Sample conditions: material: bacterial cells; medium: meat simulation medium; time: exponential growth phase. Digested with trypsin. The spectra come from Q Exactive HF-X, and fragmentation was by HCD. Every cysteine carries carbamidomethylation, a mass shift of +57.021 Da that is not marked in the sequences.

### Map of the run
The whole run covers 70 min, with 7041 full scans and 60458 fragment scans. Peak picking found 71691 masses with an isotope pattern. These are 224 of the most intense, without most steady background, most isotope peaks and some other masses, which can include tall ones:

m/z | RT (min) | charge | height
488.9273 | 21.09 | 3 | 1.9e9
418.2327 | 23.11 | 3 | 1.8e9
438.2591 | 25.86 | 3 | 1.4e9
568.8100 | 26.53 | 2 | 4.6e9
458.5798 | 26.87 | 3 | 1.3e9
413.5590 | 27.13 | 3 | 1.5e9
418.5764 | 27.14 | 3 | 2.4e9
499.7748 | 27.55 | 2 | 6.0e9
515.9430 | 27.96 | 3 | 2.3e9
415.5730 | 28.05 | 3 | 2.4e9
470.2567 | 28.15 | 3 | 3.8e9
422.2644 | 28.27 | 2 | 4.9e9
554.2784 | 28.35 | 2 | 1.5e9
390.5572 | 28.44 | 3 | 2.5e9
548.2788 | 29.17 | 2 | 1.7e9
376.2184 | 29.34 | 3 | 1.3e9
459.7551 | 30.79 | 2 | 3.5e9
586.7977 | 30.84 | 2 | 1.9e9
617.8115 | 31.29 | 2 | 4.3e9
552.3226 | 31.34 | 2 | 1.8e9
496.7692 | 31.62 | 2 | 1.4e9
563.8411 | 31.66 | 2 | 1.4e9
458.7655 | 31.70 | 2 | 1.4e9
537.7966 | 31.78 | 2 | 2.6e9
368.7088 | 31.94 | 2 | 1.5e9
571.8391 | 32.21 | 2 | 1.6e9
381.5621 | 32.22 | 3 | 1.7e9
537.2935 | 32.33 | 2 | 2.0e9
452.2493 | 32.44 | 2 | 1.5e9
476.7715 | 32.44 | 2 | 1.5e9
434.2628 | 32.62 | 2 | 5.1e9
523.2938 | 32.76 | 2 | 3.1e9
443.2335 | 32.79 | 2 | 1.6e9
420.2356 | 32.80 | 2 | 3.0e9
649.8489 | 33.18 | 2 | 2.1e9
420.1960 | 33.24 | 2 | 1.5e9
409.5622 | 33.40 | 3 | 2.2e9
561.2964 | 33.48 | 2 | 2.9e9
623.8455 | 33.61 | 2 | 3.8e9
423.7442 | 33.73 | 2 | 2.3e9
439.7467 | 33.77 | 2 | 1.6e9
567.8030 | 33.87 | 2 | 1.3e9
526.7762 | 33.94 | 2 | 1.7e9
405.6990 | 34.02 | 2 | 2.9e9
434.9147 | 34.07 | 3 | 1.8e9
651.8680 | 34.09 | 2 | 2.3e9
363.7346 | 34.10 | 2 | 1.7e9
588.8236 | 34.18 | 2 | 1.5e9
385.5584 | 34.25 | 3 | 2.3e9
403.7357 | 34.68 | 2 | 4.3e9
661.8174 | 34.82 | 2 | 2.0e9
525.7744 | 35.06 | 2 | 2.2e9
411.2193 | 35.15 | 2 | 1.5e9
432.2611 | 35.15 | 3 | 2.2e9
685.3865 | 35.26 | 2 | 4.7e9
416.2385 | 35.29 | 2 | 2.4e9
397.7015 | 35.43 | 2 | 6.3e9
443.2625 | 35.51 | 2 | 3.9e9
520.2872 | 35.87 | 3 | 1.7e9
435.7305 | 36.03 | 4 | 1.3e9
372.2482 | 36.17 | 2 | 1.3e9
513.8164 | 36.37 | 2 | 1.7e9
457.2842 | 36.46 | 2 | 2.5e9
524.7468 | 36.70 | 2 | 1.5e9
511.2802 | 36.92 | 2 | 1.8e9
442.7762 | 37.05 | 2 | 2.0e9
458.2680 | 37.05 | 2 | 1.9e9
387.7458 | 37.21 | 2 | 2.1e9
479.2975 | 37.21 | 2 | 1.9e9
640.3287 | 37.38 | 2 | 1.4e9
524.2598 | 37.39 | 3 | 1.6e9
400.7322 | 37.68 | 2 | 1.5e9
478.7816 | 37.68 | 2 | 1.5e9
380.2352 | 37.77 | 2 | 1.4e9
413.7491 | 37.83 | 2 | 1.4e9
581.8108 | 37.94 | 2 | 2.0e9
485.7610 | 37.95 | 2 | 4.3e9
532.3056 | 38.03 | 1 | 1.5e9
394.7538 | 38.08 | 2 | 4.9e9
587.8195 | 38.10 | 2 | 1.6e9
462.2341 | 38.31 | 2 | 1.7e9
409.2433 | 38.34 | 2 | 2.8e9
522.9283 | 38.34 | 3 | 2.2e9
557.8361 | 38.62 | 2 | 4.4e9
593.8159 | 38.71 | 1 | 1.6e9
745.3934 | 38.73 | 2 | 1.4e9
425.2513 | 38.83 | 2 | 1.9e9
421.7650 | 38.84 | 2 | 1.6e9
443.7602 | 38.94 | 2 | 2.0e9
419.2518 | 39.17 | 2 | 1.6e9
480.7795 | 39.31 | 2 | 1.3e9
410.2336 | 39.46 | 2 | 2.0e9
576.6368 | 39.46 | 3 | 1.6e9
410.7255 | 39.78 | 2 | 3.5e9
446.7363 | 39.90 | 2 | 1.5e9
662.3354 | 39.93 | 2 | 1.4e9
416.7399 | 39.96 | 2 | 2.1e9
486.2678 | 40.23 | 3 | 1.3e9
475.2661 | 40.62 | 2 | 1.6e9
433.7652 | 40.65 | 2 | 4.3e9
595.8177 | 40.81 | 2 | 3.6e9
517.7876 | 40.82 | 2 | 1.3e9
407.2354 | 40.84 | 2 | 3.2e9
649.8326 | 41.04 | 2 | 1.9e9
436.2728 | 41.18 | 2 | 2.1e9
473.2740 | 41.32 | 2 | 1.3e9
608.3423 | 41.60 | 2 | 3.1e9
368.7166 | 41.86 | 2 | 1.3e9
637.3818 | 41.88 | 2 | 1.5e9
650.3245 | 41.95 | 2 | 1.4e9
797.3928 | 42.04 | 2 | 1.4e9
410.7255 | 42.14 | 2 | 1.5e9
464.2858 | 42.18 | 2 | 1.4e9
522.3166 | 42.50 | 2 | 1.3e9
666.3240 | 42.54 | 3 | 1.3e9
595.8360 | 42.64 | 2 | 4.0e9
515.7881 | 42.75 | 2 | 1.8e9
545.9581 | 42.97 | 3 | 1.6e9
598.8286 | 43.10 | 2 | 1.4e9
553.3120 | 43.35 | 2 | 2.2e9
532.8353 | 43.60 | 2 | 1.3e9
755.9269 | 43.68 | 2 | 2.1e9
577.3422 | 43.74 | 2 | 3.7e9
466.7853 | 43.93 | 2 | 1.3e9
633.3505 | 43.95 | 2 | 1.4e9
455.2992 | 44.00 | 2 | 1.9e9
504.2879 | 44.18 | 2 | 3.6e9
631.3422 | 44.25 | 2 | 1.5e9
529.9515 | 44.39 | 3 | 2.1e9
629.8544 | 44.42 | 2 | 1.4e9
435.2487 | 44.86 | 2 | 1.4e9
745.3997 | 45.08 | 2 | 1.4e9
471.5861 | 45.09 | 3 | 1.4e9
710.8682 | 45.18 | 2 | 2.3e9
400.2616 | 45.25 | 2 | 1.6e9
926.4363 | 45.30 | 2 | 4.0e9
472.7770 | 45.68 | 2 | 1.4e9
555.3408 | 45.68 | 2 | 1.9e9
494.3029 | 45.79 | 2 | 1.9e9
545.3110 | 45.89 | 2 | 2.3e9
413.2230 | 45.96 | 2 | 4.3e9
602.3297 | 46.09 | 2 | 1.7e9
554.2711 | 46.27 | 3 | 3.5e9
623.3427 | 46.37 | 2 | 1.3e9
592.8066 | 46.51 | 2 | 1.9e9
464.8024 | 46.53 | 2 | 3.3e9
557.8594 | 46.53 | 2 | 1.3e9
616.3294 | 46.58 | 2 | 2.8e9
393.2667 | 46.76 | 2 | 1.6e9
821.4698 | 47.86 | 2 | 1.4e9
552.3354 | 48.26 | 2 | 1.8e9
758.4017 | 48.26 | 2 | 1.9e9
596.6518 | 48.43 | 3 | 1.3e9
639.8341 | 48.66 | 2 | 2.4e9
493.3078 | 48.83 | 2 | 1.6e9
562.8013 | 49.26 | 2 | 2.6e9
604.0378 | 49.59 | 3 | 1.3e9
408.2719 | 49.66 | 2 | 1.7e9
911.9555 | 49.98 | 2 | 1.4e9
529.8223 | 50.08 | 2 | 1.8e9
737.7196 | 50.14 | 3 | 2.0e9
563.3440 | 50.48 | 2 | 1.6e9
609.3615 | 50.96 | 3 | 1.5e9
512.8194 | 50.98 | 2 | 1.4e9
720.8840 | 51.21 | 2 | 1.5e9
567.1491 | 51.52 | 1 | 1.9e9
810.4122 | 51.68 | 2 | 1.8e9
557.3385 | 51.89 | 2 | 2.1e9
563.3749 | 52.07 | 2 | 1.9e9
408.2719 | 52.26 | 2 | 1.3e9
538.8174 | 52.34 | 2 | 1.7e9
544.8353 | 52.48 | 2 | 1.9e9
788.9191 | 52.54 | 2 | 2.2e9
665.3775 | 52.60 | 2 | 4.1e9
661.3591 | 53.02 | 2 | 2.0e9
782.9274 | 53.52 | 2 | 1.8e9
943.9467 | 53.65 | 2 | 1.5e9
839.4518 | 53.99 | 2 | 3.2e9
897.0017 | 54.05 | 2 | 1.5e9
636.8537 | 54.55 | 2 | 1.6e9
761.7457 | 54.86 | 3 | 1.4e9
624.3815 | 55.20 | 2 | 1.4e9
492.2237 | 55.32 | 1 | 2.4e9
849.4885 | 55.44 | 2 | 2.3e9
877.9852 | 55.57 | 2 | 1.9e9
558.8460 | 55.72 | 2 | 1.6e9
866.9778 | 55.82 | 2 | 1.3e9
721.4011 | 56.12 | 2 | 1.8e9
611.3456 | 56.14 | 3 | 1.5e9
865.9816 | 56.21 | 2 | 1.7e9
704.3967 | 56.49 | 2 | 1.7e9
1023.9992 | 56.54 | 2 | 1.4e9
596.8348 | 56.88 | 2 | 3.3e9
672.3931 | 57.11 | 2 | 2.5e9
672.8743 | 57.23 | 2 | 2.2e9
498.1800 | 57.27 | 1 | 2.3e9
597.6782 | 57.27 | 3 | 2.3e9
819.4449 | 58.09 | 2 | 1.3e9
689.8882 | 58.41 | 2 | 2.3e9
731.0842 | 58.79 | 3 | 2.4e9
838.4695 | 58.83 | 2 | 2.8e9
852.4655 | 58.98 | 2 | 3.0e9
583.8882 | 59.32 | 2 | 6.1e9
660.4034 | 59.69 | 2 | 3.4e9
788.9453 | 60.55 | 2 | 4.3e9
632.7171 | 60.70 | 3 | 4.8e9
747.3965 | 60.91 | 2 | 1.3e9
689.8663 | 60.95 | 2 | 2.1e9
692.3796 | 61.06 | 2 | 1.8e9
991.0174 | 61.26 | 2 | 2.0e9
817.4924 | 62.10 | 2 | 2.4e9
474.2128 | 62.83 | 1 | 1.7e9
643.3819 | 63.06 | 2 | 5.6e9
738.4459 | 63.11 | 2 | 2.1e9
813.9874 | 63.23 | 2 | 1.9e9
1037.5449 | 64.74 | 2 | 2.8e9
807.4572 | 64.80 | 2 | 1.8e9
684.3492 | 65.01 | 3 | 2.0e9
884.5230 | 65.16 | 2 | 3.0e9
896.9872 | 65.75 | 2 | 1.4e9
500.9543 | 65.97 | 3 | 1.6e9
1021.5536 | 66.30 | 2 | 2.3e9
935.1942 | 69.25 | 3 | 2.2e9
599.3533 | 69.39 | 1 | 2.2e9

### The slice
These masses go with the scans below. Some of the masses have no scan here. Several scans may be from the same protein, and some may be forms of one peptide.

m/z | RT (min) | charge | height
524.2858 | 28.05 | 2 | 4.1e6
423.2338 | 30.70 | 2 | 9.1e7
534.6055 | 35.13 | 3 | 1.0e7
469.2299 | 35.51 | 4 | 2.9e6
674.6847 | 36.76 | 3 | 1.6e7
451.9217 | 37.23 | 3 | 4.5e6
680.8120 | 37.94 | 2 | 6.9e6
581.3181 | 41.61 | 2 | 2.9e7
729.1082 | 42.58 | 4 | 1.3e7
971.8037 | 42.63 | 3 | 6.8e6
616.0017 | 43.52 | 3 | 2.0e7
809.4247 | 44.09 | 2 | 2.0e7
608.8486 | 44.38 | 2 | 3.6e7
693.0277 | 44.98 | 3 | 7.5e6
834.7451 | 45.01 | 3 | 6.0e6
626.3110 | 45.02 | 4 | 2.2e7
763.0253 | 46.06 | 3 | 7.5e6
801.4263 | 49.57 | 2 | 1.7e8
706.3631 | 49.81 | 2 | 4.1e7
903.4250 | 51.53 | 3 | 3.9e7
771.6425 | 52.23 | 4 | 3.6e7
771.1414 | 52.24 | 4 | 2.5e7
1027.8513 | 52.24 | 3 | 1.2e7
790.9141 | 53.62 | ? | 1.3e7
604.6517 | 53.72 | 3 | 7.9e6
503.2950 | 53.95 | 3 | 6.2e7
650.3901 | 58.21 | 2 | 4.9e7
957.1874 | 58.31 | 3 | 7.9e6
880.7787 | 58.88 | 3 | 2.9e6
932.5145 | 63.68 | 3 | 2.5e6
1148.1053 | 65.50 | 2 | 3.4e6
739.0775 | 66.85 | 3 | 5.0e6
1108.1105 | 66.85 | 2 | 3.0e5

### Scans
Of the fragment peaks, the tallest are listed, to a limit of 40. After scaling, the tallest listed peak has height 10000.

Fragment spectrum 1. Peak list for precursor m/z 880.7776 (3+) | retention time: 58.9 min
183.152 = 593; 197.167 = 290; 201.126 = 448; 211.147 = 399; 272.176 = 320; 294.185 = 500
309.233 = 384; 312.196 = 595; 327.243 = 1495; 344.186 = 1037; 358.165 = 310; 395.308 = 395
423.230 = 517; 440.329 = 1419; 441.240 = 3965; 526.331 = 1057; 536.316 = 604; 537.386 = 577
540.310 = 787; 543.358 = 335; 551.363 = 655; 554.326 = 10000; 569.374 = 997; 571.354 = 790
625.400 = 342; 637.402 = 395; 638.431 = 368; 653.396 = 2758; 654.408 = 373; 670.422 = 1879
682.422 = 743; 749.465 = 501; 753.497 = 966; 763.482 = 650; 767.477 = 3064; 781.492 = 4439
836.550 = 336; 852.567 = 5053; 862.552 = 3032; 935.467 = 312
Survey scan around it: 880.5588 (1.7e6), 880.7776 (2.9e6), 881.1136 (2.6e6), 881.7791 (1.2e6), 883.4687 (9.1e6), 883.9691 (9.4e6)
Proposed peptide: unknown

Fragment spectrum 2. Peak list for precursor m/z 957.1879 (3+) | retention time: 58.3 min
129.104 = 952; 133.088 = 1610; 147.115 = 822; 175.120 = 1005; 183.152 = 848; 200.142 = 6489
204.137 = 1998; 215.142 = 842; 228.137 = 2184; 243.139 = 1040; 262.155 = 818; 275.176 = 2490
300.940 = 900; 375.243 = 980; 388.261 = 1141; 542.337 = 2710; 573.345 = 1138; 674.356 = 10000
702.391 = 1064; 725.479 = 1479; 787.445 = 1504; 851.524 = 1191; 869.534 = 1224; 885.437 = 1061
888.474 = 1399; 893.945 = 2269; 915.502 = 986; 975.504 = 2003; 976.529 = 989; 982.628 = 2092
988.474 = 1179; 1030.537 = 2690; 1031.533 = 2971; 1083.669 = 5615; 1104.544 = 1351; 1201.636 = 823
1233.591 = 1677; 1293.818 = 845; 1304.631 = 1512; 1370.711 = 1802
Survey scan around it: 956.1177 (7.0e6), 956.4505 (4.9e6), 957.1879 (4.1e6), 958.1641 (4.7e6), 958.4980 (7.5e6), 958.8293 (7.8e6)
Proposed peptide: RVVITGVGSITPLGNTAEESWENALAGK
Probability: 0.99
Protein: 3-oxoacyl-[acyl-carrier-protein] synthase 2 (fabF, A0A1D2KUI8)
Assigned peaks: 129.104: y1-H2O, 147.115: y1, 204.137: y2, 215.142: internal-IT, 275.176: y3, 388.261: y4, 542.337: b11^2, 573.345: y6, 702.391: y7, 725.479: b7, 851.524: b9-H2O, 869.534: b9, 885.437: y17-NH3^2, 888.474: y8, 893.945: y17^2, 975.504: y9, 982.628: b10, 1083.669: b11, 1104.544: y10, 1233.591: y11, 1293.818: b13, 1304.631: y12

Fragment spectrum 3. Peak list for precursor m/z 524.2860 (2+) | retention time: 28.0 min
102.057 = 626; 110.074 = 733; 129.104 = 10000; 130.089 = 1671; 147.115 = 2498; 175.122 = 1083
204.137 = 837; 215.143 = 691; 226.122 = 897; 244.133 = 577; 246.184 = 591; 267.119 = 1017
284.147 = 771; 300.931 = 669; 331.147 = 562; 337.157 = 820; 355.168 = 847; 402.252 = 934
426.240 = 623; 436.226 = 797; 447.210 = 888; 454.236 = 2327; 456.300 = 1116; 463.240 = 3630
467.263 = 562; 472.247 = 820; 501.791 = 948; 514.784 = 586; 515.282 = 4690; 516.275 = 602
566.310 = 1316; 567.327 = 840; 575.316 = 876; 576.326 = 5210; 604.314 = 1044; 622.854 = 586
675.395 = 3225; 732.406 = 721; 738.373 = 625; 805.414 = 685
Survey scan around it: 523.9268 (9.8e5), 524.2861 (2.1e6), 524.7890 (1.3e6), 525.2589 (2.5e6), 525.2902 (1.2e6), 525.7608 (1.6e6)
Proposed peptide: EDKVIGCVK
Probability: 0.99
Protein: DNA topoisomerase 4 subunit A (parC, A0A1D2L5Y2)
Assigned peaks: 102.057: a1, 129.104: y1-H2O, 130.089: y1-NH3, 147.115: y1, 244.133: internal-DK, 246.184: y2, 331.147: internal-IGC, 355.168: b3-H2O, 402.252: y7^2, 454.236: b4-H2O, 463.240: y4, 472.247: b4, 515.282: parent-H2O^2, 567.327: b5-H2O, 576.326: y5, 675.395: y6

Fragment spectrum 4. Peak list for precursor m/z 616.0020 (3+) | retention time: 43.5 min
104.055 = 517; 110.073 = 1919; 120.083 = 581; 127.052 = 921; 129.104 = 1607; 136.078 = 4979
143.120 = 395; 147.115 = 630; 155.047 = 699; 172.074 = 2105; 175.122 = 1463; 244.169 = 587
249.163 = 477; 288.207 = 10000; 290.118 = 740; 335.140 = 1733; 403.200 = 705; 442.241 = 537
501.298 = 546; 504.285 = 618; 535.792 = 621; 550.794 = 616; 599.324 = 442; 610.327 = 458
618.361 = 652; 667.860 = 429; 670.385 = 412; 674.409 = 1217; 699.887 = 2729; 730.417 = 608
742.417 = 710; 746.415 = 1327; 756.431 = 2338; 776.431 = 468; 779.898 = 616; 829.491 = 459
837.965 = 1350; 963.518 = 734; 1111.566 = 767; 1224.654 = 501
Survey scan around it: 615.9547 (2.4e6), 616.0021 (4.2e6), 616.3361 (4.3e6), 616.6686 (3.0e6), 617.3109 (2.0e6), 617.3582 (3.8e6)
Proposed peptide: GNYIYRPVHELTDIR
Probability: 0.99
Protein: DNA topoisomerase 4 subunit A (parC, A0A1D2L5Y2)
Assigned peaks: 110.073: H immonium, 136.078: Y immonium, 155.047: b2-NH3, 172.074: b2, 175.122: y1, 288.207: y2, 335.140: b3, 442.241: y7^2, 504.285: y4, 550.794: b9^2, 610.327: parent-NH3^3, 618.361: y10^2, 699.887: y11^2, 746.415: y6, 756.431: y12^2, 779.898: b13^2, 837.965: y13^2, 963.518: b8

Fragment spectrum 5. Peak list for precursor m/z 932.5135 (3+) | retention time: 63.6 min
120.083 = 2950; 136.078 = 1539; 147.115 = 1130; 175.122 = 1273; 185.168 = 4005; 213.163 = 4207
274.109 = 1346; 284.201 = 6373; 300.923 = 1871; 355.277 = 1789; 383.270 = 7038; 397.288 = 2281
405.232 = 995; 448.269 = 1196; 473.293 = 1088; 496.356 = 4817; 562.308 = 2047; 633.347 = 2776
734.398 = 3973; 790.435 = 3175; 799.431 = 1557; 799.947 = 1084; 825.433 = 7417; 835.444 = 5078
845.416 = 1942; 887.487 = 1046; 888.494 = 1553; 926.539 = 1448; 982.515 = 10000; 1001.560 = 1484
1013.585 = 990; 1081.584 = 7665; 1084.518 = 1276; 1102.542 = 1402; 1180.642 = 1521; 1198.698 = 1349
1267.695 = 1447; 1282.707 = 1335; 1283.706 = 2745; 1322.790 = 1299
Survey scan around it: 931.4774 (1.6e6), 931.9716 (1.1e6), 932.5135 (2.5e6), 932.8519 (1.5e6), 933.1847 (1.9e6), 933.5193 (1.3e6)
Proposed peptide: VIAVLPVKEFDESTSVVFTTANGMIK
Probability: 0.99
Protein: DNA topoisomerase 4 subunit A (parC, A0A1D2L5Y2)
Assigned peaks: 120.083: F immonium, 147.115: y1, 185.168: a2, 213.163: b2, 284.201: b3, 355.277: a4, 383.270: b4, 397.288: internal-IAVL, 448.269: y4, 496.356: b5, 562.308: y5, 633.347: y6, 734.398: y7, 799.431: b15-H2O^2, 835.444: y8, 982.515: y9, 1081.584: y10, 1267.695: y12

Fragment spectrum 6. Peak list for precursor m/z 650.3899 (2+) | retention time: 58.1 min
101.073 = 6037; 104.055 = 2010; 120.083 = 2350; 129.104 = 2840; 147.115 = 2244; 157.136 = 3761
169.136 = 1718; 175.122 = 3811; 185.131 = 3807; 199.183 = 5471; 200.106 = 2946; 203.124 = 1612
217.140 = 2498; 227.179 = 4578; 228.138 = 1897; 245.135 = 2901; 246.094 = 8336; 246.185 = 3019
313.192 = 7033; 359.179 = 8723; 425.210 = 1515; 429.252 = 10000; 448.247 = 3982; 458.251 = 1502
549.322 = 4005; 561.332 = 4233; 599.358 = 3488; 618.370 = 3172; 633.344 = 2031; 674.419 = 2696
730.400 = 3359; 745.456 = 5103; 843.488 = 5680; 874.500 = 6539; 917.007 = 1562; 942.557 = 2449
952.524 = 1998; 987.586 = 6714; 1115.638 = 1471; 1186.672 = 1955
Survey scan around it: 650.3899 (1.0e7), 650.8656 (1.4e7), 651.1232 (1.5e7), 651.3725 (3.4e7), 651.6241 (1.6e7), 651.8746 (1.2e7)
Proposed peptide: IAQLEAILSDVK
Probability: 0.99
Protein: DNA topoisomerase 4 subunit A (parC, A0A1D2L5Y2)
Assigned peaks: 101.073: Q immonium, 129.104: y1-H2O, 147.115: y1, 157.136: a2, 185.131: b2, 246.185: y2, 313.192: b3, 448.247: y4, 549.322: y10-H2O^2, 561.332: y5, 674.419: y6, 745.456: y7, 874.500: y8, 987.586: y9, 1115.638: y10

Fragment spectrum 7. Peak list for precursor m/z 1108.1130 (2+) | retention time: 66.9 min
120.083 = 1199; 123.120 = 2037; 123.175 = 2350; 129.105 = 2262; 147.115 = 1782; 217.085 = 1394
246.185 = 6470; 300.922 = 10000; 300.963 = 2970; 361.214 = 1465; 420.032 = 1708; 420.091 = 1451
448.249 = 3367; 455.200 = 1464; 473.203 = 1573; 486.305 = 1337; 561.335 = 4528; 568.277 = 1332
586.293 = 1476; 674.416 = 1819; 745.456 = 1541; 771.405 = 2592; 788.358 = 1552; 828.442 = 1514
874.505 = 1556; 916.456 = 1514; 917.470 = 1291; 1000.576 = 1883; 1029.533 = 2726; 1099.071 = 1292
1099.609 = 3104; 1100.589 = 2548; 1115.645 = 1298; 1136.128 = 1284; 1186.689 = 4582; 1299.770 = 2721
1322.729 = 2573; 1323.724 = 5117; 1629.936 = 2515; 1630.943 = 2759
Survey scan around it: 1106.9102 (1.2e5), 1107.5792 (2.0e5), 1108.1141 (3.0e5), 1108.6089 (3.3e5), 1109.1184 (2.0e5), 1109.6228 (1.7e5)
Compared with scan 6, this peptide measures about 915.45 Da heavier. Recurring here: that scan's y1, y2, y4, y5, y6, y7, y8 and y10. Shifted by that mass: scan 6's b2 to 1100.589 (b11 here).
Proposed peptide: SEGQALSDKIAQLEAILSDVK
Probability: 0.99
Protein: DNA topoisomerase 4 subunit A (parC, A0A1D2L5Y2)
Assigned peaks: 129.105: y1-H2O, 147.115: y1, 217.085: b2, 246.185: y2, 361.214: y3, 448.249: y4, 455.200: b5-H2O, 473.203: b5, 561.335: y5, 568.277: b6-H2O, 586.293: b6, 674.416: y6, 745.456: y7, 771.405: b15^2, 788.358: b8, 874.505: y8, 916.456: b9, 1029.533: b10, 1099.609: parent-NH3^2, 1100.589: b11, 1115.645: y10, 1186.689: y11, 1299.770: y12, 1323.724: b13-H2O, 1629.936: y15, 1630.943: y15 M+1

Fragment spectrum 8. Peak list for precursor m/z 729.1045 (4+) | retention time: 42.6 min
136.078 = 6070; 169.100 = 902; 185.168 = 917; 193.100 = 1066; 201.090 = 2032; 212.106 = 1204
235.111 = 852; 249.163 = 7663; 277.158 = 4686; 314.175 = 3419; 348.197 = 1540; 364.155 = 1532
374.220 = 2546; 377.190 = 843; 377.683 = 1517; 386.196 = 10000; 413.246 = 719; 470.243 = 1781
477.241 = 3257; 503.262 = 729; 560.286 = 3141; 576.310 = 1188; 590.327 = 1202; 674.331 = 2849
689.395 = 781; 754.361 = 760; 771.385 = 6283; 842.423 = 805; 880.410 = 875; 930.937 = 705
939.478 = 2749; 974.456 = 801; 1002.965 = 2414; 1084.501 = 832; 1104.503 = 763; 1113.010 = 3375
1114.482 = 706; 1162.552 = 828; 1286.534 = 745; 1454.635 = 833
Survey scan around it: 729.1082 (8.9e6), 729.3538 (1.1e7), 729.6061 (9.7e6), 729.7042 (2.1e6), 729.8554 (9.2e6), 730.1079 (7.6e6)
Proposed peptide: IYAELVGYGSTGDAHHMTAPAPNGEGAAR
Probability: 0.99
Protein: 3-oxoacyl-[acyl-carrier-protein] synthase 2 (fabF, A0A1D2KUI8)
Assigned peaks: 136.078: Y immonium, 169.100: internal-AP, 201.090: internal-AE, 212.106: internal-PN, 235.111: internal-YA, 249.163: a2, 277.158: b2, 314.175: internal-AEL, 348.197: b3, 364.155: internal-YAE, 374.220: y4, 377.190: y8-H2O^2, 377.683: y8-NH3^2, 386.196: y8^2, 413.246: internal-AELV, 470.243: y10^2, 477.241: b4, 503.262: y5, 560.286: y6, 590.327: b5, 674.331: y7, 689.395: b6, 754.361: y8-NH3, 771.385: y8, 842.423: y9, 880.410: y18^2, 930.937: y19^2, 939.478: y10, 974.456: y20^2, 1002.965: y21^2, 1084.501: y22^2, 1104.503: y23-NH3^2, 1113.010: y23^2, 1162.552: y24^2

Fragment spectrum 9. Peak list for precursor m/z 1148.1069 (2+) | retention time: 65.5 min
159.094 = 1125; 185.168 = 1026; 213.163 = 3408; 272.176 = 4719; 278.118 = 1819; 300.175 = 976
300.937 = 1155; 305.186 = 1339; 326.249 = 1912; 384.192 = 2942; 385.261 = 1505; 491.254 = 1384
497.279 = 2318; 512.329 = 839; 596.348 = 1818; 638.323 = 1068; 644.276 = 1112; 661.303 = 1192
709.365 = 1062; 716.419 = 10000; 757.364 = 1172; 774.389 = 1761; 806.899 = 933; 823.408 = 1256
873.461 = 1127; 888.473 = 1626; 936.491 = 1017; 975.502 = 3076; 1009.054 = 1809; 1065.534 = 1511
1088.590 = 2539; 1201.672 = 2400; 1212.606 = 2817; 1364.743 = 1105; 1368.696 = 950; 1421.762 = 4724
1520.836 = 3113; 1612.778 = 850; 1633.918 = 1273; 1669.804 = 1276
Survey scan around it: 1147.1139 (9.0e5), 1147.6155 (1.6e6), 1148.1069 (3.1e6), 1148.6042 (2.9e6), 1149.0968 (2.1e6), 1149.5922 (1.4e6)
Proposed peptide: LVIWNGLMGVFELNAFADGTK
Probability: 0.75
Other contenders: another sequence or form (prob. 0.25)
Assigned peaks: 159.094: W immonium, 185.168: a2, 213.163: b2, 305.186: y3, 326.249: b3, 491.254: y5, 512.329: b4, 638.323: y6, 709.365: y7, 823.408: y8, 936.491: y9, 1065.534: y10, 1212.606: y11, 1368.696: y13

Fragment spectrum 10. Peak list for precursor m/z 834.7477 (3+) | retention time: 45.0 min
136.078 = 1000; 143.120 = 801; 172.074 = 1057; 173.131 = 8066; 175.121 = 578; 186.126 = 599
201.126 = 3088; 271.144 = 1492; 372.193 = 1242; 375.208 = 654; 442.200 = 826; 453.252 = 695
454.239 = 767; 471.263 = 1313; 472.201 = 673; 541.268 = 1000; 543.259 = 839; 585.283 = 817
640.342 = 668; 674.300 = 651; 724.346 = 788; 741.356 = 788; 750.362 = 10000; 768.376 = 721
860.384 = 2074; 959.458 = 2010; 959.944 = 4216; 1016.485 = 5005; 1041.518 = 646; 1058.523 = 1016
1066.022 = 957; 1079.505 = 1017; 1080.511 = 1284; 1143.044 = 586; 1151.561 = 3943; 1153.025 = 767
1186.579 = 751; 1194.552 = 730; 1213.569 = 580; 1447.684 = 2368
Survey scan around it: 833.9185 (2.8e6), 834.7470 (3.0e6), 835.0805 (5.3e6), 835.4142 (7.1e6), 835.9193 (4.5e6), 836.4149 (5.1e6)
Proposed peptide: TVGNVIGNYHPHGDSSVYEAMVR
Probability: 0.90
Protein: DNA topoisomerase 4 subunit A (parC, A0A1D2L5Y2)
Assigned peaks: 136.078: Y immonium, 172.074: internal-GN, 173.131: a2, 175.121: y1, 201.126: b2, 271.144: internal-VGN, 372.193: b4, 453.252: b5-H2O, 454.239: b5-NH3, 471.263: b5, 472.201: internal-GNYH, 724.346: y13^2, 768.376: y6, 959.944: y17^2, 1016.485: y18^2, 1041.518: y9, 1066.022: y19^2, 1143.044: y21-NH3^2, 1151.561: y21^2, 1213.569: y11, 1447.684: y13
Looks chimeric with: GLPSEQVVWMSHGDK, 2+, precursor 835.42. Ions: 543.259: y5, 674.300: y6, 860.384: y7, 959.458: y8, 1058.523: y9, 1186.579: y10

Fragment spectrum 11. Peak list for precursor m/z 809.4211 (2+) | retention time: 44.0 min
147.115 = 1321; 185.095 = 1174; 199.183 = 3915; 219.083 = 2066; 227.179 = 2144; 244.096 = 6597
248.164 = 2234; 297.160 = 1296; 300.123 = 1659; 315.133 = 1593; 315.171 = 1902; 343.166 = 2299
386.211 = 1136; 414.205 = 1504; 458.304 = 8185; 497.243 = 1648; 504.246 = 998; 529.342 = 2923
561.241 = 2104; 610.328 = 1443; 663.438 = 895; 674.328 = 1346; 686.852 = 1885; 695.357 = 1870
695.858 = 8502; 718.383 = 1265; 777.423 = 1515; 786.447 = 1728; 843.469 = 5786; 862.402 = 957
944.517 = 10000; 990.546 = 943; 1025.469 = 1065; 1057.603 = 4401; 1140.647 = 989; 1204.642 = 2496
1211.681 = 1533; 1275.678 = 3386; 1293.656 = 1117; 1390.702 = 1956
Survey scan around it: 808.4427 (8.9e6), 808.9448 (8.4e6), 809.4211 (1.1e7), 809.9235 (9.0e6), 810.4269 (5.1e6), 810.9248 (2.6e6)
Proposed peptide: GDAVAM(+15.99)ITGGAEAPITK
Probability: 0.99
Protein: 3-oxoacyl-[acyl-carrier-protein] synthase 2 (fabF, A0A1D2KUI8)
Assigned peaks: 147.115: y1, 219.083: internal-AM(+15.99), 244.096: b3, 248.164: y2, 315.133: internal-GGAE, 315.171: a4, 343.166: b4, 386.211: a5, 414.205: b5, 458.304: y4, 497.243: b6-CH4SO, 529.342: y5, 561.241: b6, 610.328: b7-CH4SO, 674.328: b7, 777.423: parent-CH4SO^2, 786.447: y8, 843.469: y9, 944.517: y10, 1057.603: y11, 1140.647: y12-CH4SO, 1204.642: y12, 1211.681: y13-CH4SO, 1275.678: y13

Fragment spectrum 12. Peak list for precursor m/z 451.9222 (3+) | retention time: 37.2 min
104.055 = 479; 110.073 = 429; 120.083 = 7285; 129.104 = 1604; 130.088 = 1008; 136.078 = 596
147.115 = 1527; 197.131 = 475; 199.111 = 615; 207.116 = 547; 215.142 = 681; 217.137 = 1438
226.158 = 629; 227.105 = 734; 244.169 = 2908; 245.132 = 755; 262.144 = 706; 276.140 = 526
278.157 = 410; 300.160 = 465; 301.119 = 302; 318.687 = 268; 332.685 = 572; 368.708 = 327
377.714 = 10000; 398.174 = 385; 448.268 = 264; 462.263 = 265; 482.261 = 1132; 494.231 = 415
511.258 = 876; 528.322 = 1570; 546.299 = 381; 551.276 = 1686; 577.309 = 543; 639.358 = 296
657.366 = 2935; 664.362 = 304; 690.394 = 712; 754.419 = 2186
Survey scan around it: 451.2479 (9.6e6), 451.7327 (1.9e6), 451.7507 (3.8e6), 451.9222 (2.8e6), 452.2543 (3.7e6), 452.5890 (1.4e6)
Proposed peptide: ERQHIIEGLMK
Probability: 0.99
Protein: DNA topoisomerase 4 subunit A (parC, A0A1D2L5Y2)
Assigned peaks: 104.055: M immonium, 110.073: H immonium, 129.104: y1-H2O, 130.088: y1-NH3, 147.115: y1, 276.140: b4^2, 278.157: y2, 332.685: b5^2, 448.268: y4, 462.263: y8-NH3^2, 482.261: b8^2, 551.276: b4, 577.309: y5, 664.362: b5, 690.394: y6

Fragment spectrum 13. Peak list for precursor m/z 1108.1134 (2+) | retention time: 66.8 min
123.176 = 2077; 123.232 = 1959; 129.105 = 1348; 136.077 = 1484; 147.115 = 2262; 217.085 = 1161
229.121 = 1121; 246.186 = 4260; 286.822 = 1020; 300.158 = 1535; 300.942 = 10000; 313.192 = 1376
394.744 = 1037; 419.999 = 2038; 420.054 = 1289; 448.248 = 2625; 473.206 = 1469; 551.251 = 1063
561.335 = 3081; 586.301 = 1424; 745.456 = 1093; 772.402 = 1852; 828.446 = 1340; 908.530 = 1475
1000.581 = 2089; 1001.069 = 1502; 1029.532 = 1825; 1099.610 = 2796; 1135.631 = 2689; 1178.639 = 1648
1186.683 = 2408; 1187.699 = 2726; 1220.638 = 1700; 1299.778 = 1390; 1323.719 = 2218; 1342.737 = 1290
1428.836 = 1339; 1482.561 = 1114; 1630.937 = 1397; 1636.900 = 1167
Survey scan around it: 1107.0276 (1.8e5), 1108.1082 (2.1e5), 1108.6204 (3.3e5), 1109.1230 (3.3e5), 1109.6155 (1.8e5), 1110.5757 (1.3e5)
The same precursor as scan 7 and at about the same time. The peaks in common include that scan's b10, y1, y2, y4, y5, y7, y11 and y12.
Proposed peptide: SEGQALSDKIAQLEAILSDVK
Probability: 0.90
Protein: DNA topoisomerase 4 subunit A (parC, A0A1D2L5Y2)
Assigned peaks: 129.105: y1-H2O, 147.115: y1, 217.085: b2, 246.186: y2, 313.192: internal-QAL, 448.248: y4, 473.206: b5, 561.335: y5, 586.301: b6, 745.456: y7, 1029.532: b10, 1099.610: parent-NH3^2, 1186.683: y11, 1299.778: y12, 1323.719: b13-H2O, 1636.900: b16-H2O

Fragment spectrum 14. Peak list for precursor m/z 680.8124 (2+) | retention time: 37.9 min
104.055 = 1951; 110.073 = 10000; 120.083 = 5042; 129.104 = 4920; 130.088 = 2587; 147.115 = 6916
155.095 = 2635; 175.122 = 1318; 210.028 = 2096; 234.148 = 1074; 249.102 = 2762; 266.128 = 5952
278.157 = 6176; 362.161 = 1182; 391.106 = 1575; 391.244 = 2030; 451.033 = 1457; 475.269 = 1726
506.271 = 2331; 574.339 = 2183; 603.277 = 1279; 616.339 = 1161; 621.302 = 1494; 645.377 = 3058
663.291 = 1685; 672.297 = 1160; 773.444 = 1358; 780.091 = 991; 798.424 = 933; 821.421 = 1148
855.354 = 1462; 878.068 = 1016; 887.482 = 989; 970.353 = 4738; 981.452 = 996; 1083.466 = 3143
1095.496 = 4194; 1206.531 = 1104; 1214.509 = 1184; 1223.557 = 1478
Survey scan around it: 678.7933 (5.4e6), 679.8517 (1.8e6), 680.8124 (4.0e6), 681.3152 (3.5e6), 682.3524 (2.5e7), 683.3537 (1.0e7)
Proposed peptide: HQNCSIDDIMK
Probability: 0.99
Protein: DNA topoisomerase 4 subunit A (parC, A0A1D2L5Y2)
Assigned peaks: 104.055: M immonium, 110.073: H immonium, 129.104: y1-H2O, 130.088: y1-NH3, 147.115: y1, 249.102: b2-NH3, 266.128: b2, 278.157: y2, 362.161: b3-H2O, 391.244: y3, 506.271: y4, 603.277: y10-H2O^2, 621.302: y5, 672.297: parent-NH3^2, 821.421: y7, 855.354: b7, 981.452: y8, 1083.466: b9, 1095.496: y9, 1206.531: y10-NH3, 1214.509: b10, 1223.557: y10

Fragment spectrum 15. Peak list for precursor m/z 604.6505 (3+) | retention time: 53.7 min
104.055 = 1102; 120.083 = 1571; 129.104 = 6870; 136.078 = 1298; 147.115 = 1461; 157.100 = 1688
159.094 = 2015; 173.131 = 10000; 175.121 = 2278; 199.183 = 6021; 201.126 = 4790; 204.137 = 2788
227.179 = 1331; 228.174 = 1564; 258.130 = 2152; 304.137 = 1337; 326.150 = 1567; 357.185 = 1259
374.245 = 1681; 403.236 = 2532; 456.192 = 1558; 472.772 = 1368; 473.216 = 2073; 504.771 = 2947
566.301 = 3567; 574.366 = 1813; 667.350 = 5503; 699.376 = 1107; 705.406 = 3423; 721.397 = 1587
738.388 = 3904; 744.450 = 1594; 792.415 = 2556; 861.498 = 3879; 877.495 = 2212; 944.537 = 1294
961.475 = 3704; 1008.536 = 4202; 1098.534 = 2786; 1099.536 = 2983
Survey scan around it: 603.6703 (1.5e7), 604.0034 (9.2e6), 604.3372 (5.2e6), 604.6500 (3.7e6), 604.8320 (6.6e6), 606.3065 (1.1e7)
Proposed peptide: VGAEVKDFDIATYIDR
Probability: 0.99
Protein: 3-oxoacyl-[acyl-carrier-protein] synthase 2 (fabF, A0A1D2KUI8)
Assigned peaks: 120.083: F immonium, 129.104: a2, 136.078: Y immonium, 157.100: b2, 175.121: y1, 357.185: b4, 403.236: y3, 566.301: y4, 667.350: y5, 699.376: b7, 738.388: y6, 961.475: b9
Looks chimeric with: SIM(+15.99)GVMSLGIGK, 2+, precursor 604.83. Ions: 147.115: y1, 201.126: b2, 204.137: y2, 374.245: y4, 574.366: y6, 705.406: y7, 861.498: y9, 1008.536: y10

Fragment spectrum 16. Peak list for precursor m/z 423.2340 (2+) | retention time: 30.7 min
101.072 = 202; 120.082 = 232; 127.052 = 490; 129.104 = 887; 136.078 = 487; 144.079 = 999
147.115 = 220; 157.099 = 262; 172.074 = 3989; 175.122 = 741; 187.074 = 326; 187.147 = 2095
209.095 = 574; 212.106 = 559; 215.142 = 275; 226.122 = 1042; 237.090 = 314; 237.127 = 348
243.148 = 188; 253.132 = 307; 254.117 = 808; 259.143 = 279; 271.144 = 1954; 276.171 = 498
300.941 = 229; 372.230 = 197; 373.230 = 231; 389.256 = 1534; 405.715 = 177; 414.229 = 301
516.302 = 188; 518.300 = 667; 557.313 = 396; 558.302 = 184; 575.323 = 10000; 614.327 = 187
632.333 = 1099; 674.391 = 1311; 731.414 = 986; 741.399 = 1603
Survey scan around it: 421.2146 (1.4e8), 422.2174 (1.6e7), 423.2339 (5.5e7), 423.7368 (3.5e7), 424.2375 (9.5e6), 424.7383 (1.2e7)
Proposed peptide: NGVGELTR
Probability: 0.99
Protein: 3-oxoacyl-[acyl-carrier-protein] synthase 2 (fabF, A0A1D2KUI8)
Assigned peaks: 129.104: internal-GV-CO, 144.079: a2, 157.099: internal-GV, 172.074: b2, 175.122: y1, 187.074: internal-GE, 187.147: internal-LT-CO, 215.142: internal-LT, 243.148: a3, 253.132: b3-H2O, 254.117: b3-NH3, 259.143: y2-NH3, 271.144: b3, 276.171: y2, 372.230: y3-NH3, 389.256: y3, 414.229: parent-H2O^2, 518.300: y4, 557.313: y5-H2O, 575.323: y5, 674.391: y6, 731.414: y7

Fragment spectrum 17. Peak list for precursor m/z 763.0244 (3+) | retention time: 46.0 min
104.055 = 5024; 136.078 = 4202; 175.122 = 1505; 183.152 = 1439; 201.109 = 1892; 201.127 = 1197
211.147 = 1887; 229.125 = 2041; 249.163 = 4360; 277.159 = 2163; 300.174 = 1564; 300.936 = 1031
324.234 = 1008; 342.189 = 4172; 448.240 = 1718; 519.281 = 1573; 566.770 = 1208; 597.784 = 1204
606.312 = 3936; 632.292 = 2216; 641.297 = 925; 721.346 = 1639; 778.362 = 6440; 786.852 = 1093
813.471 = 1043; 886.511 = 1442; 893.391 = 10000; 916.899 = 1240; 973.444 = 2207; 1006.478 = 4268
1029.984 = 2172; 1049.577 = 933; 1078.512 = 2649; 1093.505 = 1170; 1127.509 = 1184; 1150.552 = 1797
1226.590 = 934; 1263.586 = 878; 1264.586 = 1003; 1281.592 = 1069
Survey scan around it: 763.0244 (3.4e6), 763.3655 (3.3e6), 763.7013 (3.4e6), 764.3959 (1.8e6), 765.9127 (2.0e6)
Proposed peptide: MPLIEMHGNNGSIDGDSAAAMR
Probability: 0.99
Protein: DNA topoisomerase 4 subunit A (parC, A0A1D2L5Y2)
Assigned peaks: 104.055: M immonium, 175.122: y1, 183.152: internal-PL-CO, 201.109: a2, 201.127: internal-SI, 211.147: internal-PL, 324.234: internal-PLI, 342.189: b3, 448.240: y4, 519.281: y5, 566.770: y12-H2O^2, 597.784: b11^2, 606.312: y6, 632.292: b12-H2O^2, 641.297: b12^2, 721.346: y7, 778.362: y8, 786.852: y16^2, 893.391: y9, 916.899: y18^2, 973.444: y19^2, 1006.478: y10, 1029.984: y20^2, 1078.512: y21^2, 1093.505: y11, 1263.586: b12-H2O, 1264.586: y13, 1281.592: b12

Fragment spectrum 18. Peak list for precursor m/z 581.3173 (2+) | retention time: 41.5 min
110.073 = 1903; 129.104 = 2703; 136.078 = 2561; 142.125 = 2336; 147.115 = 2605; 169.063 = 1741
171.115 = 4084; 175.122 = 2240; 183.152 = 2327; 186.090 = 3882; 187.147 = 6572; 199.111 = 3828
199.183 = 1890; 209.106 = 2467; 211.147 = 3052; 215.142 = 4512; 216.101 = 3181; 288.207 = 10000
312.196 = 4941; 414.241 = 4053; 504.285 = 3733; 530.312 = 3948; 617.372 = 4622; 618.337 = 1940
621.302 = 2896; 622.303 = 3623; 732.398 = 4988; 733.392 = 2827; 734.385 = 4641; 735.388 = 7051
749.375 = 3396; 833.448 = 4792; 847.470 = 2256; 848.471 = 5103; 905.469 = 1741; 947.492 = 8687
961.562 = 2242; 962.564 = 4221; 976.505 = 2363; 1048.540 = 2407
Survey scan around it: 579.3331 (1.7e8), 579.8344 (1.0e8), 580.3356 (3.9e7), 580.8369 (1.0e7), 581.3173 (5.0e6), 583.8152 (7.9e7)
Proposed peptide: LTNTDITDLR
Probability: 0.99
Protein: DNA topoisomerase 4 subunit A (parC, A0A1D2L5Y2)
Assigned peaks: 175.122: y1, 187.147: a2, 215.142: b2, 288.207: y2, 504.285: y4, 617.372: y5, 732.398: y6, 833.448: y7, 947.492: y8, 1048.540: y9

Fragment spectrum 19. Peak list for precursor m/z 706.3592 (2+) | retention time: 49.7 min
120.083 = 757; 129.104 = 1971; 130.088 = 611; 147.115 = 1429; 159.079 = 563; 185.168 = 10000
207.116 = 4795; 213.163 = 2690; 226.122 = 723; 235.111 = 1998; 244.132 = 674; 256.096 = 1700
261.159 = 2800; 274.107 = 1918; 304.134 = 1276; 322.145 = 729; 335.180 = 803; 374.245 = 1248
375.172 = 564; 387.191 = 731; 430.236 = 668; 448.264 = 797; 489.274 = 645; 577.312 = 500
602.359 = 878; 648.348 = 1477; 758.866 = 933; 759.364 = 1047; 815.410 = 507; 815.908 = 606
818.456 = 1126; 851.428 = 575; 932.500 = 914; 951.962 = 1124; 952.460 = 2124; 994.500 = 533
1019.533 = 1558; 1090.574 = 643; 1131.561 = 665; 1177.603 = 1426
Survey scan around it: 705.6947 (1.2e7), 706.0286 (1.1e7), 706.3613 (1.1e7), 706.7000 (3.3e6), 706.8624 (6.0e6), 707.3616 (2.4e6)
Proposed peptide: SFSASNGIAELGMK
Probability: 0.99
Protein: DNA topoisomerase 4 subunit A (parC, A0A1D2L5Y2)
Assigned peaks: 120.083: F immonium, 129.104: y1-H2O, 130.088: y1-NH3, 147.115: y1, 207.116: a2, 235.111: b2, 304.134: b3-H2O, 322.145: b3, 335.180: y3, 375.172: b4-H2O, 448.264: y4, 577.312: y5, 648.348: y6, 818.456: y8, 932.500: y9, 1019.533: y10, 1090.574: y11, 1177.603: y12

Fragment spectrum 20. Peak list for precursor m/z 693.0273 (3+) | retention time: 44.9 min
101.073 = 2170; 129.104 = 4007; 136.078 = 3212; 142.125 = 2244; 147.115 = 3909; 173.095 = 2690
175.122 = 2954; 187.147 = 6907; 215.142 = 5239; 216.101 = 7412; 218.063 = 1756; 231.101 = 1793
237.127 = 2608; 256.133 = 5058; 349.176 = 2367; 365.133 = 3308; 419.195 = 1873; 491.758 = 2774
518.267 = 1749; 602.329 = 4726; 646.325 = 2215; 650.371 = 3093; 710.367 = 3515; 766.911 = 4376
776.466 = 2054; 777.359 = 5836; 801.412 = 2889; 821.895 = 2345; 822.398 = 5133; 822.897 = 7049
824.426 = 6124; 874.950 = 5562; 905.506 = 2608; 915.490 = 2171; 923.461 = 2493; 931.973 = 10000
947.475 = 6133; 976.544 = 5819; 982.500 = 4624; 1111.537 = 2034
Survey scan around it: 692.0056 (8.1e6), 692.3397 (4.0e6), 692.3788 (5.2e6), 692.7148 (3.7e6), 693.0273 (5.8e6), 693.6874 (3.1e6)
Proposed peptide: LTNTDITDLRSEGQALSDK
Probability: 0.99
Protein: DNA topoisomerase 4 subunit A (parC, A0A1D2L5Y2)
Assigned peaks: 101.073: Q immonium, 129.104: y1-H2O, 147.115: y1, 187.147: a2, 215.142: b2, 349.176: y3, 602.329: y11^2, 710.367: y13^2, 766.911: y14^2, 824.426: y15^2, 874.950: y16^2, 923.461: y17-NH3^2, 931.973: y17^2, 982.500: y18^2

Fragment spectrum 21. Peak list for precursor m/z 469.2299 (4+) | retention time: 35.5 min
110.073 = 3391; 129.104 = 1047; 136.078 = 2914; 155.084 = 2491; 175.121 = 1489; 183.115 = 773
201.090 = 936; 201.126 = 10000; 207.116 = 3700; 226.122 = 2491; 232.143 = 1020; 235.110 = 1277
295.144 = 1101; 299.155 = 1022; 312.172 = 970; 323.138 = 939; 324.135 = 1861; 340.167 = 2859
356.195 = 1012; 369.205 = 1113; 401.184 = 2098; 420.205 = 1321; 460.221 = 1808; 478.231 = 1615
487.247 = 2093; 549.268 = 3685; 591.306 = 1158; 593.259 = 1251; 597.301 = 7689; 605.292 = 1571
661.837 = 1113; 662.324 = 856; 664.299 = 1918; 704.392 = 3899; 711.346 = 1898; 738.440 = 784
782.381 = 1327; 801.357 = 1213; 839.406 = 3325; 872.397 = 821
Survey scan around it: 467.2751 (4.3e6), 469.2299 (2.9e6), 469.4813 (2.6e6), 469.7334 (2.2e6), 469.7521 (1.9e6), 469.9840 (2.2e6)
Proposed peptide: DLGEHISHLAHADSSER
Probability: 0.90
Protein: DNA topoisomerase 4 subunit A (parC, A0A1D2L5Y2)
Assigned peaks: 110.073: H immonium, 175.121: y1, 201.126: a2, 324.135: internal-GEH, 401.184: y7^2, 460.221: y4-H2O, 478.231: y4, 487.247: y13^3, 549.268: y15^3, 593.259: y5, 605.292: y11^2, 661.837: y12^2, 664.299: y6, 801.357: y7, 872.397: y8

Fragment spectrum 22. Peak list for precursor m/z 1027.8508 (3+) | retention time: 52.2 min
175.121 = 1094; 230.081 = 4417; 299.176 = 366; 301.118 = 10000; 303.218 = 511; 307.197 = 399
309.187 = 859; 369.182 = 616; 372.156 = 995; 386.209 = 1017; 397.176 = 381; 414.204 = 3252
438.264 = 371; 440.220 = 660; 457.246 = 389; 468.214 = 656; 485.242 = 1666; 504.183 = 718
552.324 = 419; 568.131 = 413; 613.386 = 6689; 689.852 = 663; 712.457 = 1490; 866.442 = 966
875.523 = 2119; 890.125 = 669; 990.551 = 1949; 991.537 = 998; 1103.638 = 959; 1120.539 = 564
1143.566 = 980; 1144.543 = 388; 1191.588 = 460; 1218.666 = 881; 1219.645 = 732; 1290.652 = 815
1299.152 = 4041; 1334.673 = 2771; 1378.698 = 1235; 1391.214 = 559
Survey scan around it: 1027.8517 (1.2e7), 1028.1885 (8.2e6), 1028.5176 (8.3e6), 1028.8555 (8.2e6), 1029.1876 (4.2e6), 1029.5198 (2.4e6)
Proposed peptide: DNAIAPTIHLNEADEVCDLDYVPNVKR
Probability: 0.99
Protein: 3-oxoacyl-[acyl-carrier-protein] synthase 2 (fabF, A0A1D2KUI8)
Assigned peaks: 175.121: y1, 230.081: b2, 299.176: internal-NAI, 301.118: b3, 303.218: y2, 307.197: y5^2, 386.209: a4, 397.176: b4-NH3, 414.204: b4, 438.264: y7^2, 457.246: a5, 468.214: b5-NH3, 485.242: b5, 504.183: internal-DEVC, 552.324: y9^2, 613.386: y5, 689.852: y11^2, 712.457: y6, 875.523: y7, 990.551: y8, 1103.638: y9, 1143.566: y19^2, 1191.588: y20-NH3^2, 1218.666: y10, 1290.652: y22-NH3^2, 1299.152: y22^2, 1334.673: y23^2, 1378.698: y11, 1391.214: y24^2

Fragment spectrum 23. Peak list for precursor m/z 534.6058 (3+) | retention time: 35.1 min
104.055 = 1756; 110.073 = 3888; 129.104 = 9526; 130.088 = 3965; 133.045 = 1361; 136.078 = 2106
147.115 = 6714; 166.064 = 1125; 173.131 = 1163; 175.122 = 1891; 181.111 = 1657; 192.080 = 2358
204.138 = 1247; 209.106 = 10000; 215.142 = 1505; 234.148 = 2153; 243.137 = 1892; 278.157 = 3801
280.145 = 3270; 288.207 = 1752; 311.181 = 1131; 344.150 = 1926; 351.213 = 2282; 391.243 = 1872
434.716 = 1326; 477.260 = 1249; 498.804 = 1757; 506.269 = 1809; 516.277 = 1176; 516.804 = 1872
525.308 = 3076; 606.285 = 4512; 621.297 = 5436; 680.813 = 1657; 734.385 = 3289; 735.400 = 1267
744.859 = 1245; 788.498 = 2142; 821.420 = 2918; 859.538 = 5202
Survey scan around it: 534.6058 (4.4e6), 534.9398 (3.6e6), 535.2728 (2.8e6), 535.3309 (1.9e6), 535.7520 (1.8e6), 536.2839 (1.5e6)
Relative to scan 14, the neutral mass is about 241.19 Da heavier. Recurring here: scan 14's y1, y2, y3, y4, y5 and y7.
Proposed peptide: LKHQNCSIDDIMK
Probability: 0.99
Protein: DNA topoisomerase 4 subunit A (parC, A0A1D2L5Y2)
Assigned peaks: 104.055: M immonium, 110.073: H immonium, 129.104: y1-H2O, 130.088: y1-NH3, 133.045: C(cam) immonium, 147.115: y1, 278.157: y2, 311.181: b5^2, 344.150: internal-IDD, 391.243: y3, 434.716: b7^2, 506.269: y4, 606.285: b10^2, 621.297: y5, 680.813: y11^2, 734.385: y6, 744.859: y12^2, 821.420: y7

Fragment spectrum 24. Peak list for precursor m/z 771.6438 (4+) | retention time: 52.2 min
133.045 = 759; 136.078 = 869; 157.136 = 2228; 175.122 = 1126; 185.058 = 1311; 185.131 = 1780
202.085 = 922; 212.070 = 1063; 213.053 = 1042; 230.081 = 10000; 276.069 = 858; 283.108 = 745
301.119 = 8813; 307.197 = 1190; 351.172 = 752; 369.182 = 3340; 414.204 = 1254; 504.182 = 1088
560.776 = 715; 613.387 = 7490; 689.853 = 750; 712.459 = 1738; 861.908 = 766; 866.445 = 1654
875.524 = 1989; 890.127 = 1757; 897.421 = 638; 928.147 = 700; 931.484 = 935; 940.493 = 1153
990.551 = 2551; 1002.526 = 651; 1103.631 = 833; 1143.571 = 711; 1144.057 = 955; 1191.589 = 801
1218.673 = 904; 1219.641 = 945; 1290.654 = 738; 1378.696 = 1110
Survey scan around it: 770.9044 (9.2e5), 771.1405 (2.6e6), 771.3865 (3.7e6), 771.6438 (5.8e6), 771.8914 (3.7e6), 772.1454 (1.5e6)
Proposed peptide: DNAIAPTIHLNEADEVCDLDYVPNVKR selected as M+2
Probability: 0.75
Other contenders: DNAIAPTIHLN(+0.98)EADEVCDLDYVPNVKR selected as M+1 (prob. 0.10)
A deamidated peptide is hard to tell from a heavier isotope of the unmodified one.
Protein: 3-oxoacyl-[acyl-carrier-protein] synthase 2 (fabF, A0A1D2KUI8)
Assigned peaks, taking the likeliest candidate: 133.045: C(cam) immonium, 136.078: Y immonium, 157.136: internal-AI-CO, 175.122: y1, 185.131: internal-AI, 202.085: a2, 212.070: b2-H2O, 213.053: b2-NH3, 230.081: b2, 276.069: internal-CD, 283.108: b3-H2O, 301.119: b3, 307.197: y5^2, 414.204: b4, 504.182: internal-DEVC, 613.387: y5, 689.853: y11^2, 712.459: y6, 866.445: y22^3, 875.524: y7, 890.127: y23^3, 990.551: y8, 1103.631: y9, 1143.571: y19^2, 1191.589: y20-NH3^2, 1218.673: y10, 1290.654: y22-NH3^2, 1378.696: y11

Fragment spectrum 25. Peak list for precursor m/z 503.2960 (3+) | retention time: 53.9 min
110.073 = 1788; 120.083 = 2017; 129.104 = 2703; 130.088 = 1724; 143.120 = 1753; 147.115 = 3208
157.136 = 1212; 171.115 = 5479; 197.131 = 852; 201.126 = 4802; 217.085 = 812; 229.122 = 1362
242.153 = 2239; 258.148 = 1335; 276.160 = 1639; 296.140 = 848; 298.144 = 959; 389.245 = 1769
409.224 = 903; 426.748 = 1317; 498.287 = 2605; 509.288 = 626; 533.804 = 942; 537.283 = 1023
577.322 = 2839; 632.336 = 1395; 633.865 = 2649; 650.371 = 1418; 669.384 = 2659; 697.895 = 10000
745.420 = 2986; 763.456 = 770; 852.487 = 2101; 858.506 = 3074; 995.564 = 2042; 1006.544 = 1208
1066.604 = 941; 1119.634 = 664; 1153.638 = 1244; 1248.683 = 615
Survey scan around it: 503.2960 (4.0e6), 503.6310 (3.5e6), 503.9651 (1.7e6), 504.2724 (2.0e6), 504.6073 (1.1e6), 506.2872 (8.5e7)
Proposed peptide: LGALSAHLLQDLEK
Probability: 0.99
Protein: DNA topoisomerase 4 subunit A (parC, A0A1D2L5Y2)
Assigned peaks: 110.073: H immonium, 129.104: y1-H2O, 130.088: y1-NH3, 143.120: a2, 147.115: y1, 171.115: b2, 201.126: internal-LS, 229.122: internal-DL, 242.153: b3, 258.148: y2-H2O, 276.160: y2, 296.140: internal-SAH, 389.245: y3, 409.224: internal-LSAH, 498.287: y8^2, 533.804: y9^2, 577.322: y10^2, 632.336: y5, 633.865: y11^2, 650.371: b7, 669.384: y12^2, 697.895: y13^2, 745.420: y6, 763.456: b8, 858.506: y7, 995.564: y8, 1066.604: y9, 1119.634: b11, 1153.638: y10

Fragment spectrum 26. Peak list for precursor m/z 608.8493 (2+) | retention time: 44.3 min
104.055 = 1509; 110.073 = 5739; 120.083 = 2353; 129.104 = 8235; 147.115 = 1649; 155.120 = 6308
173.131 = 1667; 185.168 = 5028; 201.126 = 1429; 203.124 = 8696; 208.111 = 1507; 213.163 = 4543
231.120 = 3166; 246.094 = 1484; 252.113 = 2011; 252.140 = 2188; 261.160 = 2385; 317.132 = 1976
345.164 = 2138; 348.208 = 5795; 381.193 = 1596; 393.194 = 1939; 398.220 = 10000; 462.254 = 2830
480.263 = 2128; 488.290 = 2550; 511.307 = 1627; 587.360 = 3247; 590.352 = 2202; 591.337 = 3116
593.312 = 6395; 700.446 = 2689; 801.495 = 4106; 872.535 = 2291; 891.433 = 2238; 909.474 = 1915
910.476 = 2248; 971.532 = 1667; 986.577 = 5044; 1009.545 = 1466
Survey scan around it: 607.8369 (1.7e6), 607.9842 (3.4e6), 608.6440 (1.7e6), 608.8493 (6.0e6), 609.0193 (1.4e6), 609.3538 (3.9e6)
Proposed peptide: VMNATLVNNLK
Probability: 0.99
Protein: DNA topoisomerase 4 subunit A (parC, A0A1D2L5Y2)
Assigned peaks: 104.055: M immonium, 129.104: y1-H2O, 147.115: y1, 203.124: a2, 231.120: b2, 317.132: internal-MNA, 345.164: b3, 488.290: y4, 587.360: y5, 700.446: y6, 801.495: y7, 872.535: y8, 986.577: y9

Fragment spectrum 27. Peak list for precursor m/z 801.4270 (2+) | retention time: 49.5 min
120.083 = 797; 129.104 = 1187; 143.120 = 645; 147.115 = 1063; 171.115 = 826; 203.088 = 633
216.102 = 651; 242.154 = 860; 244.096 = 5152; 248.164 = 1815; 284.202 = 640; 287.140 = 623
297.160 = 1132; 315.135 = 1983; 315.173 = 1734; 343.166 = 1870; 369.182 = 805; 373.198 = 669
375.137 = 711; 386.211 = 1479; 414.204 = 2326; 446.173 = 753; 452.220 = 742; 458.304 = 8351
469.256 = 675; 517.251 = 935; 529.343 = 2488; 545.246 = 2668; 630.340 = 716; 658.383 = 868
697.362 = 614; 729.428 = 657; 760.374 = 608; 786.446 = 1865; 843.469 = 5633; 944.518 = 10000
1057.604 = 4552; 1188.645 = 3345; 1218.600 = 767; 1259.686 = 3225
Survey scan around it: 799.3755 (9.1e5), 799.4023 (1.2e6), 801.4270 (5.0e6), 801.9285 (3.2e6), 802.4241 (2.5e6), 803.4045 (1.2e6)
Against scan 11, this peptide measures about 15.99 Da lighter. The peaks in common include that scan's y1, y2, y4, y5, y8, y9, y10 and y11. Shifted by that mass: scan 11's b6 to 545.246, y12 to 1188.645, y13 to 1259.686.
Proposed peptide: GDAVAMITGGAEAPITK
Probability: 0.99
Protein: 3-oxoacyl-[acyl-carrier-protein] synthase 2 (fabF, A0A1D2KUI8)
Assigned peaks: 129.104: y1-H2O, 143.120: internal-AV-CO, 147.115: y1, 171.115: internal-AV, 203.088: internal-AM, 216.102: a3, 242.154: internal-AVA, 244.096: b3, 248.164: y2, 287.140: internal-TGGA, 315.135: internal-GGAE, 315.173: a4, 343.166: b4, 369.182: internal-AEAP, 373.198: internal-AVAM, 386.211: a5, 414.204: b5, 458.304: y4, 517.251: a6, 529.343: y5, 545.246: b6, 630.340: y13^2, 658.383: y6, 729.428: y7, 786.446: y8, 843.469: y9, 944.518: y10, 1057.604: y11, 1188.645: y12, 1259.686: y13

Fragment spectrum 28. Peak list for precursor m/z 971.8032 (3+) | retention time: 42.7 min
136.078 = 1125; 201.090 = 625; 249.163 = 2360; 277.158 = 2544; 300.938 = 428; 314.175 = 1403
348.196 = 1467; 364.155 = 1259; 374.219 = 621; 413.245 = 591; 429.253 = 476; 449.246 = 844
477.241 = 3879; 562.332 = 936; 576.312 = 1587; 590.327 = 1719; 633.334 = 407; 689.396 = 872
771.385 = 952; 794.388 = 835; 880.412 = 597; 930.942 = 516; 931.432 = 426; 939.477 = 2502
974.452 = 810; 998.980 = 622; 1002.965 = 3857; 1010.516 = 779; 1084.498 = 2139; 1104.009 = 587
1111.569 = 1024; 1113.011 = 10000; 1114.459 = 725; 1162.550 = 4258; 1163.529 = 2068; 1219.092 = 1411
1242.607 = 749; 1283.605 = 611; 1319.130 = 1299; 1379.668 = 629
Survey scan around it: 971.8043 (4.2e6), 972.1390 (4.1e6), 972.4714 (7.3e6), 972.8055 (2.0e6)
Same neutral mass as scan 8, at another charge and at about the same time. The peaks in common include scan 8's y10, y18^2, y19^2, y20^2, y21^2, y22^2, y23^2 and y24^2.
Proposed peptide: IYAELVGYGSTGDAHHMTAPAPNGEGAAR
Probability: 0.99
Protein: 3-oxoacyl-[acyl-carrier-protein] synthase 2 (fabF, A0A1D2KUI8)
Assigned peaks: 136.078: Y immonium, 201.090: internal-AE, 249.163: a2, 277.158: b2, 314.175: internal-AEL, 348.196: b3, 364.155: internal-YAE, 374.219: y4, 413.245: internal-AELV, 449.246: a4, 477.241: b4, 562.332: a5, 590.327: b5, 689.396: b6, 771.385: y8, 794.388: y16^2, 880.412: y18^2, 930.942: y19^2, 939.477: y10, 974.452: y20^2, 1002.965: y21^2, 1010.516: y11, 1084.498: y22^2, 1104.009: y23-H2O^2, 1111.569: y12, 1113.011: y23^2, 1162.550: y24^2, 1219.092: y25^2, 1242.607: y13, 1283.605: y26^2, 1319.130: y27^2, 1379.668: y14

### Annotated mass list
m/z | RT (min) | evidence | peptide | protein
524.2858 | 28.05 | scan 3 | EDKVIGCVK | parC
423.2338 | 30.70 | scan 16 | NGVGELTR | fabF
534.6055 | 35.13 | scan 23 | LKHQNCSIDDIMK | parC
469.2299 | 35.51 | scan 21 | DLGEHISHLAHADSSER | parC
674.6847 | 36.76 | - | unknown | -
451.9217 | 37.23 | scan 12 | ERQHIIEGLMK | parC
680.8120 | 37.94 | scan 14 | HQNCSIDDIMK | parC
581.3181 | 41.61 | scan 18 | LTNTDITDLR | parC
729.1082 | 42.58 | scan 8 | IYAELVGYGSTGDAHHMTAPAPNGEGAAR | fabF
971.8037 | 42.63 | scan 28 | IYAELVGYGSTGDAHHMTAPAPNGEGAAR | fabF
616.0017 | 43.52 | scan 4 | GNYIYRPVHELTDIR | parC
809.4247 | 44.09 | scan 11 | GDAVAM(+15.99)ITGGAEAPITK | fabF
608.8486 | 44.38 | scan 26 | VMNATLVNNLK | parC
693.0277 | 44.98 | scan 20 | LTNTDITDLRSEGQALSDK | parC
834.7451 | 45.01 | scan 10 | TVGNVIGNYHPHGDSSVYEAMVR | parC
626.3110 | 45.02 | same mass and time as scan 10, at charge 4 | TVGNVIGNYHPHGDSSVYEAMVR | parC
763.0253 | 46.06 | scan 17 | MPLIEMHGNNGSIDGDSAAAMR | parC
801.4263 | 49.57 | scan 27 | GDAVAMITGGAEAPITK | fabF
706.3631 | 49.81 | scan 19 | SFSASNGIAELGMK | parC
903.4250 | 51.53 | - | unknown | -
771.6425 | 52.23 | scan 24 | DNAIAPTIHLNEADEVCDLDYVPNVKR selected as M+2 (uncertain) | fabF
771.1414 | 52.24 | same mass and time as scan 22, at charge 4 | DNAIAPTIHLNEADEVCDLDYVPNVKR | fabF
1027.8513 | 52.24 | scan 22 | DNAIAPTIHLNEADEVCDLDYVPNVKR | fabF
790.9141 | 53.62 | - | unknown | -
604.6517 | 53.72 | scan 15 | VGAEVKDFDIATYIDR | fabF
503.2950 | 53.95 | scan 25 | LGALSAHLLQDLEK | parC
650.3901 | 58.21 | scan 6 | IAQLEAILSDVK | parC
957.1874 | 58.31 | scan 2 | RVVITGVGSITPLGNTAEESWENALAGK | fabF
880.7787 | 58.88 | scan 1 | unknown | -
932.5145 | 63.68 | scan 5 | VIAVLPVKEFDESTSVVFTTANGMIK | parC
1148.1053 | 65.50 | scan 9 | LVIWNGLMGVFELNAFADGTK (uncertain) | -
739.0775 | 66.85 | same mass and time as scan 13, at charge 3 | SEGQALSDKIAQLEAILSDVK | parC
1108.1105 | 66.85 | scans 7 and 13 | SEGQALSDKIAQLEAILSDVK | parC

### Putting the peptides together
- Scans 2, 8, 11, 15, 16, 22, 24, 27 and 28: 6 peptides of 3-oxoacyl-[acyl-carrier-protein] synthase 2 (fabF, A0A1D2KUI8). These scans cover residues 4-39, 49-64, 180-196, 252-280 and 358-384 of its 412 residues.
- Scans 3, 4, 5, 6, 7, 10, 12, 13, 14, 17, 18, 19, 20, 21, 23, 25 and 26: 16 peptides of DNA topoisomerase 4 subunit A (parC, A0A1D2L5Y2). These scans cover residues 68-90, 99-120, 126-139, 197-209, 373-383, 430-471, 522-535, 559-573, 576-618 and 692-700 of its 809 residues.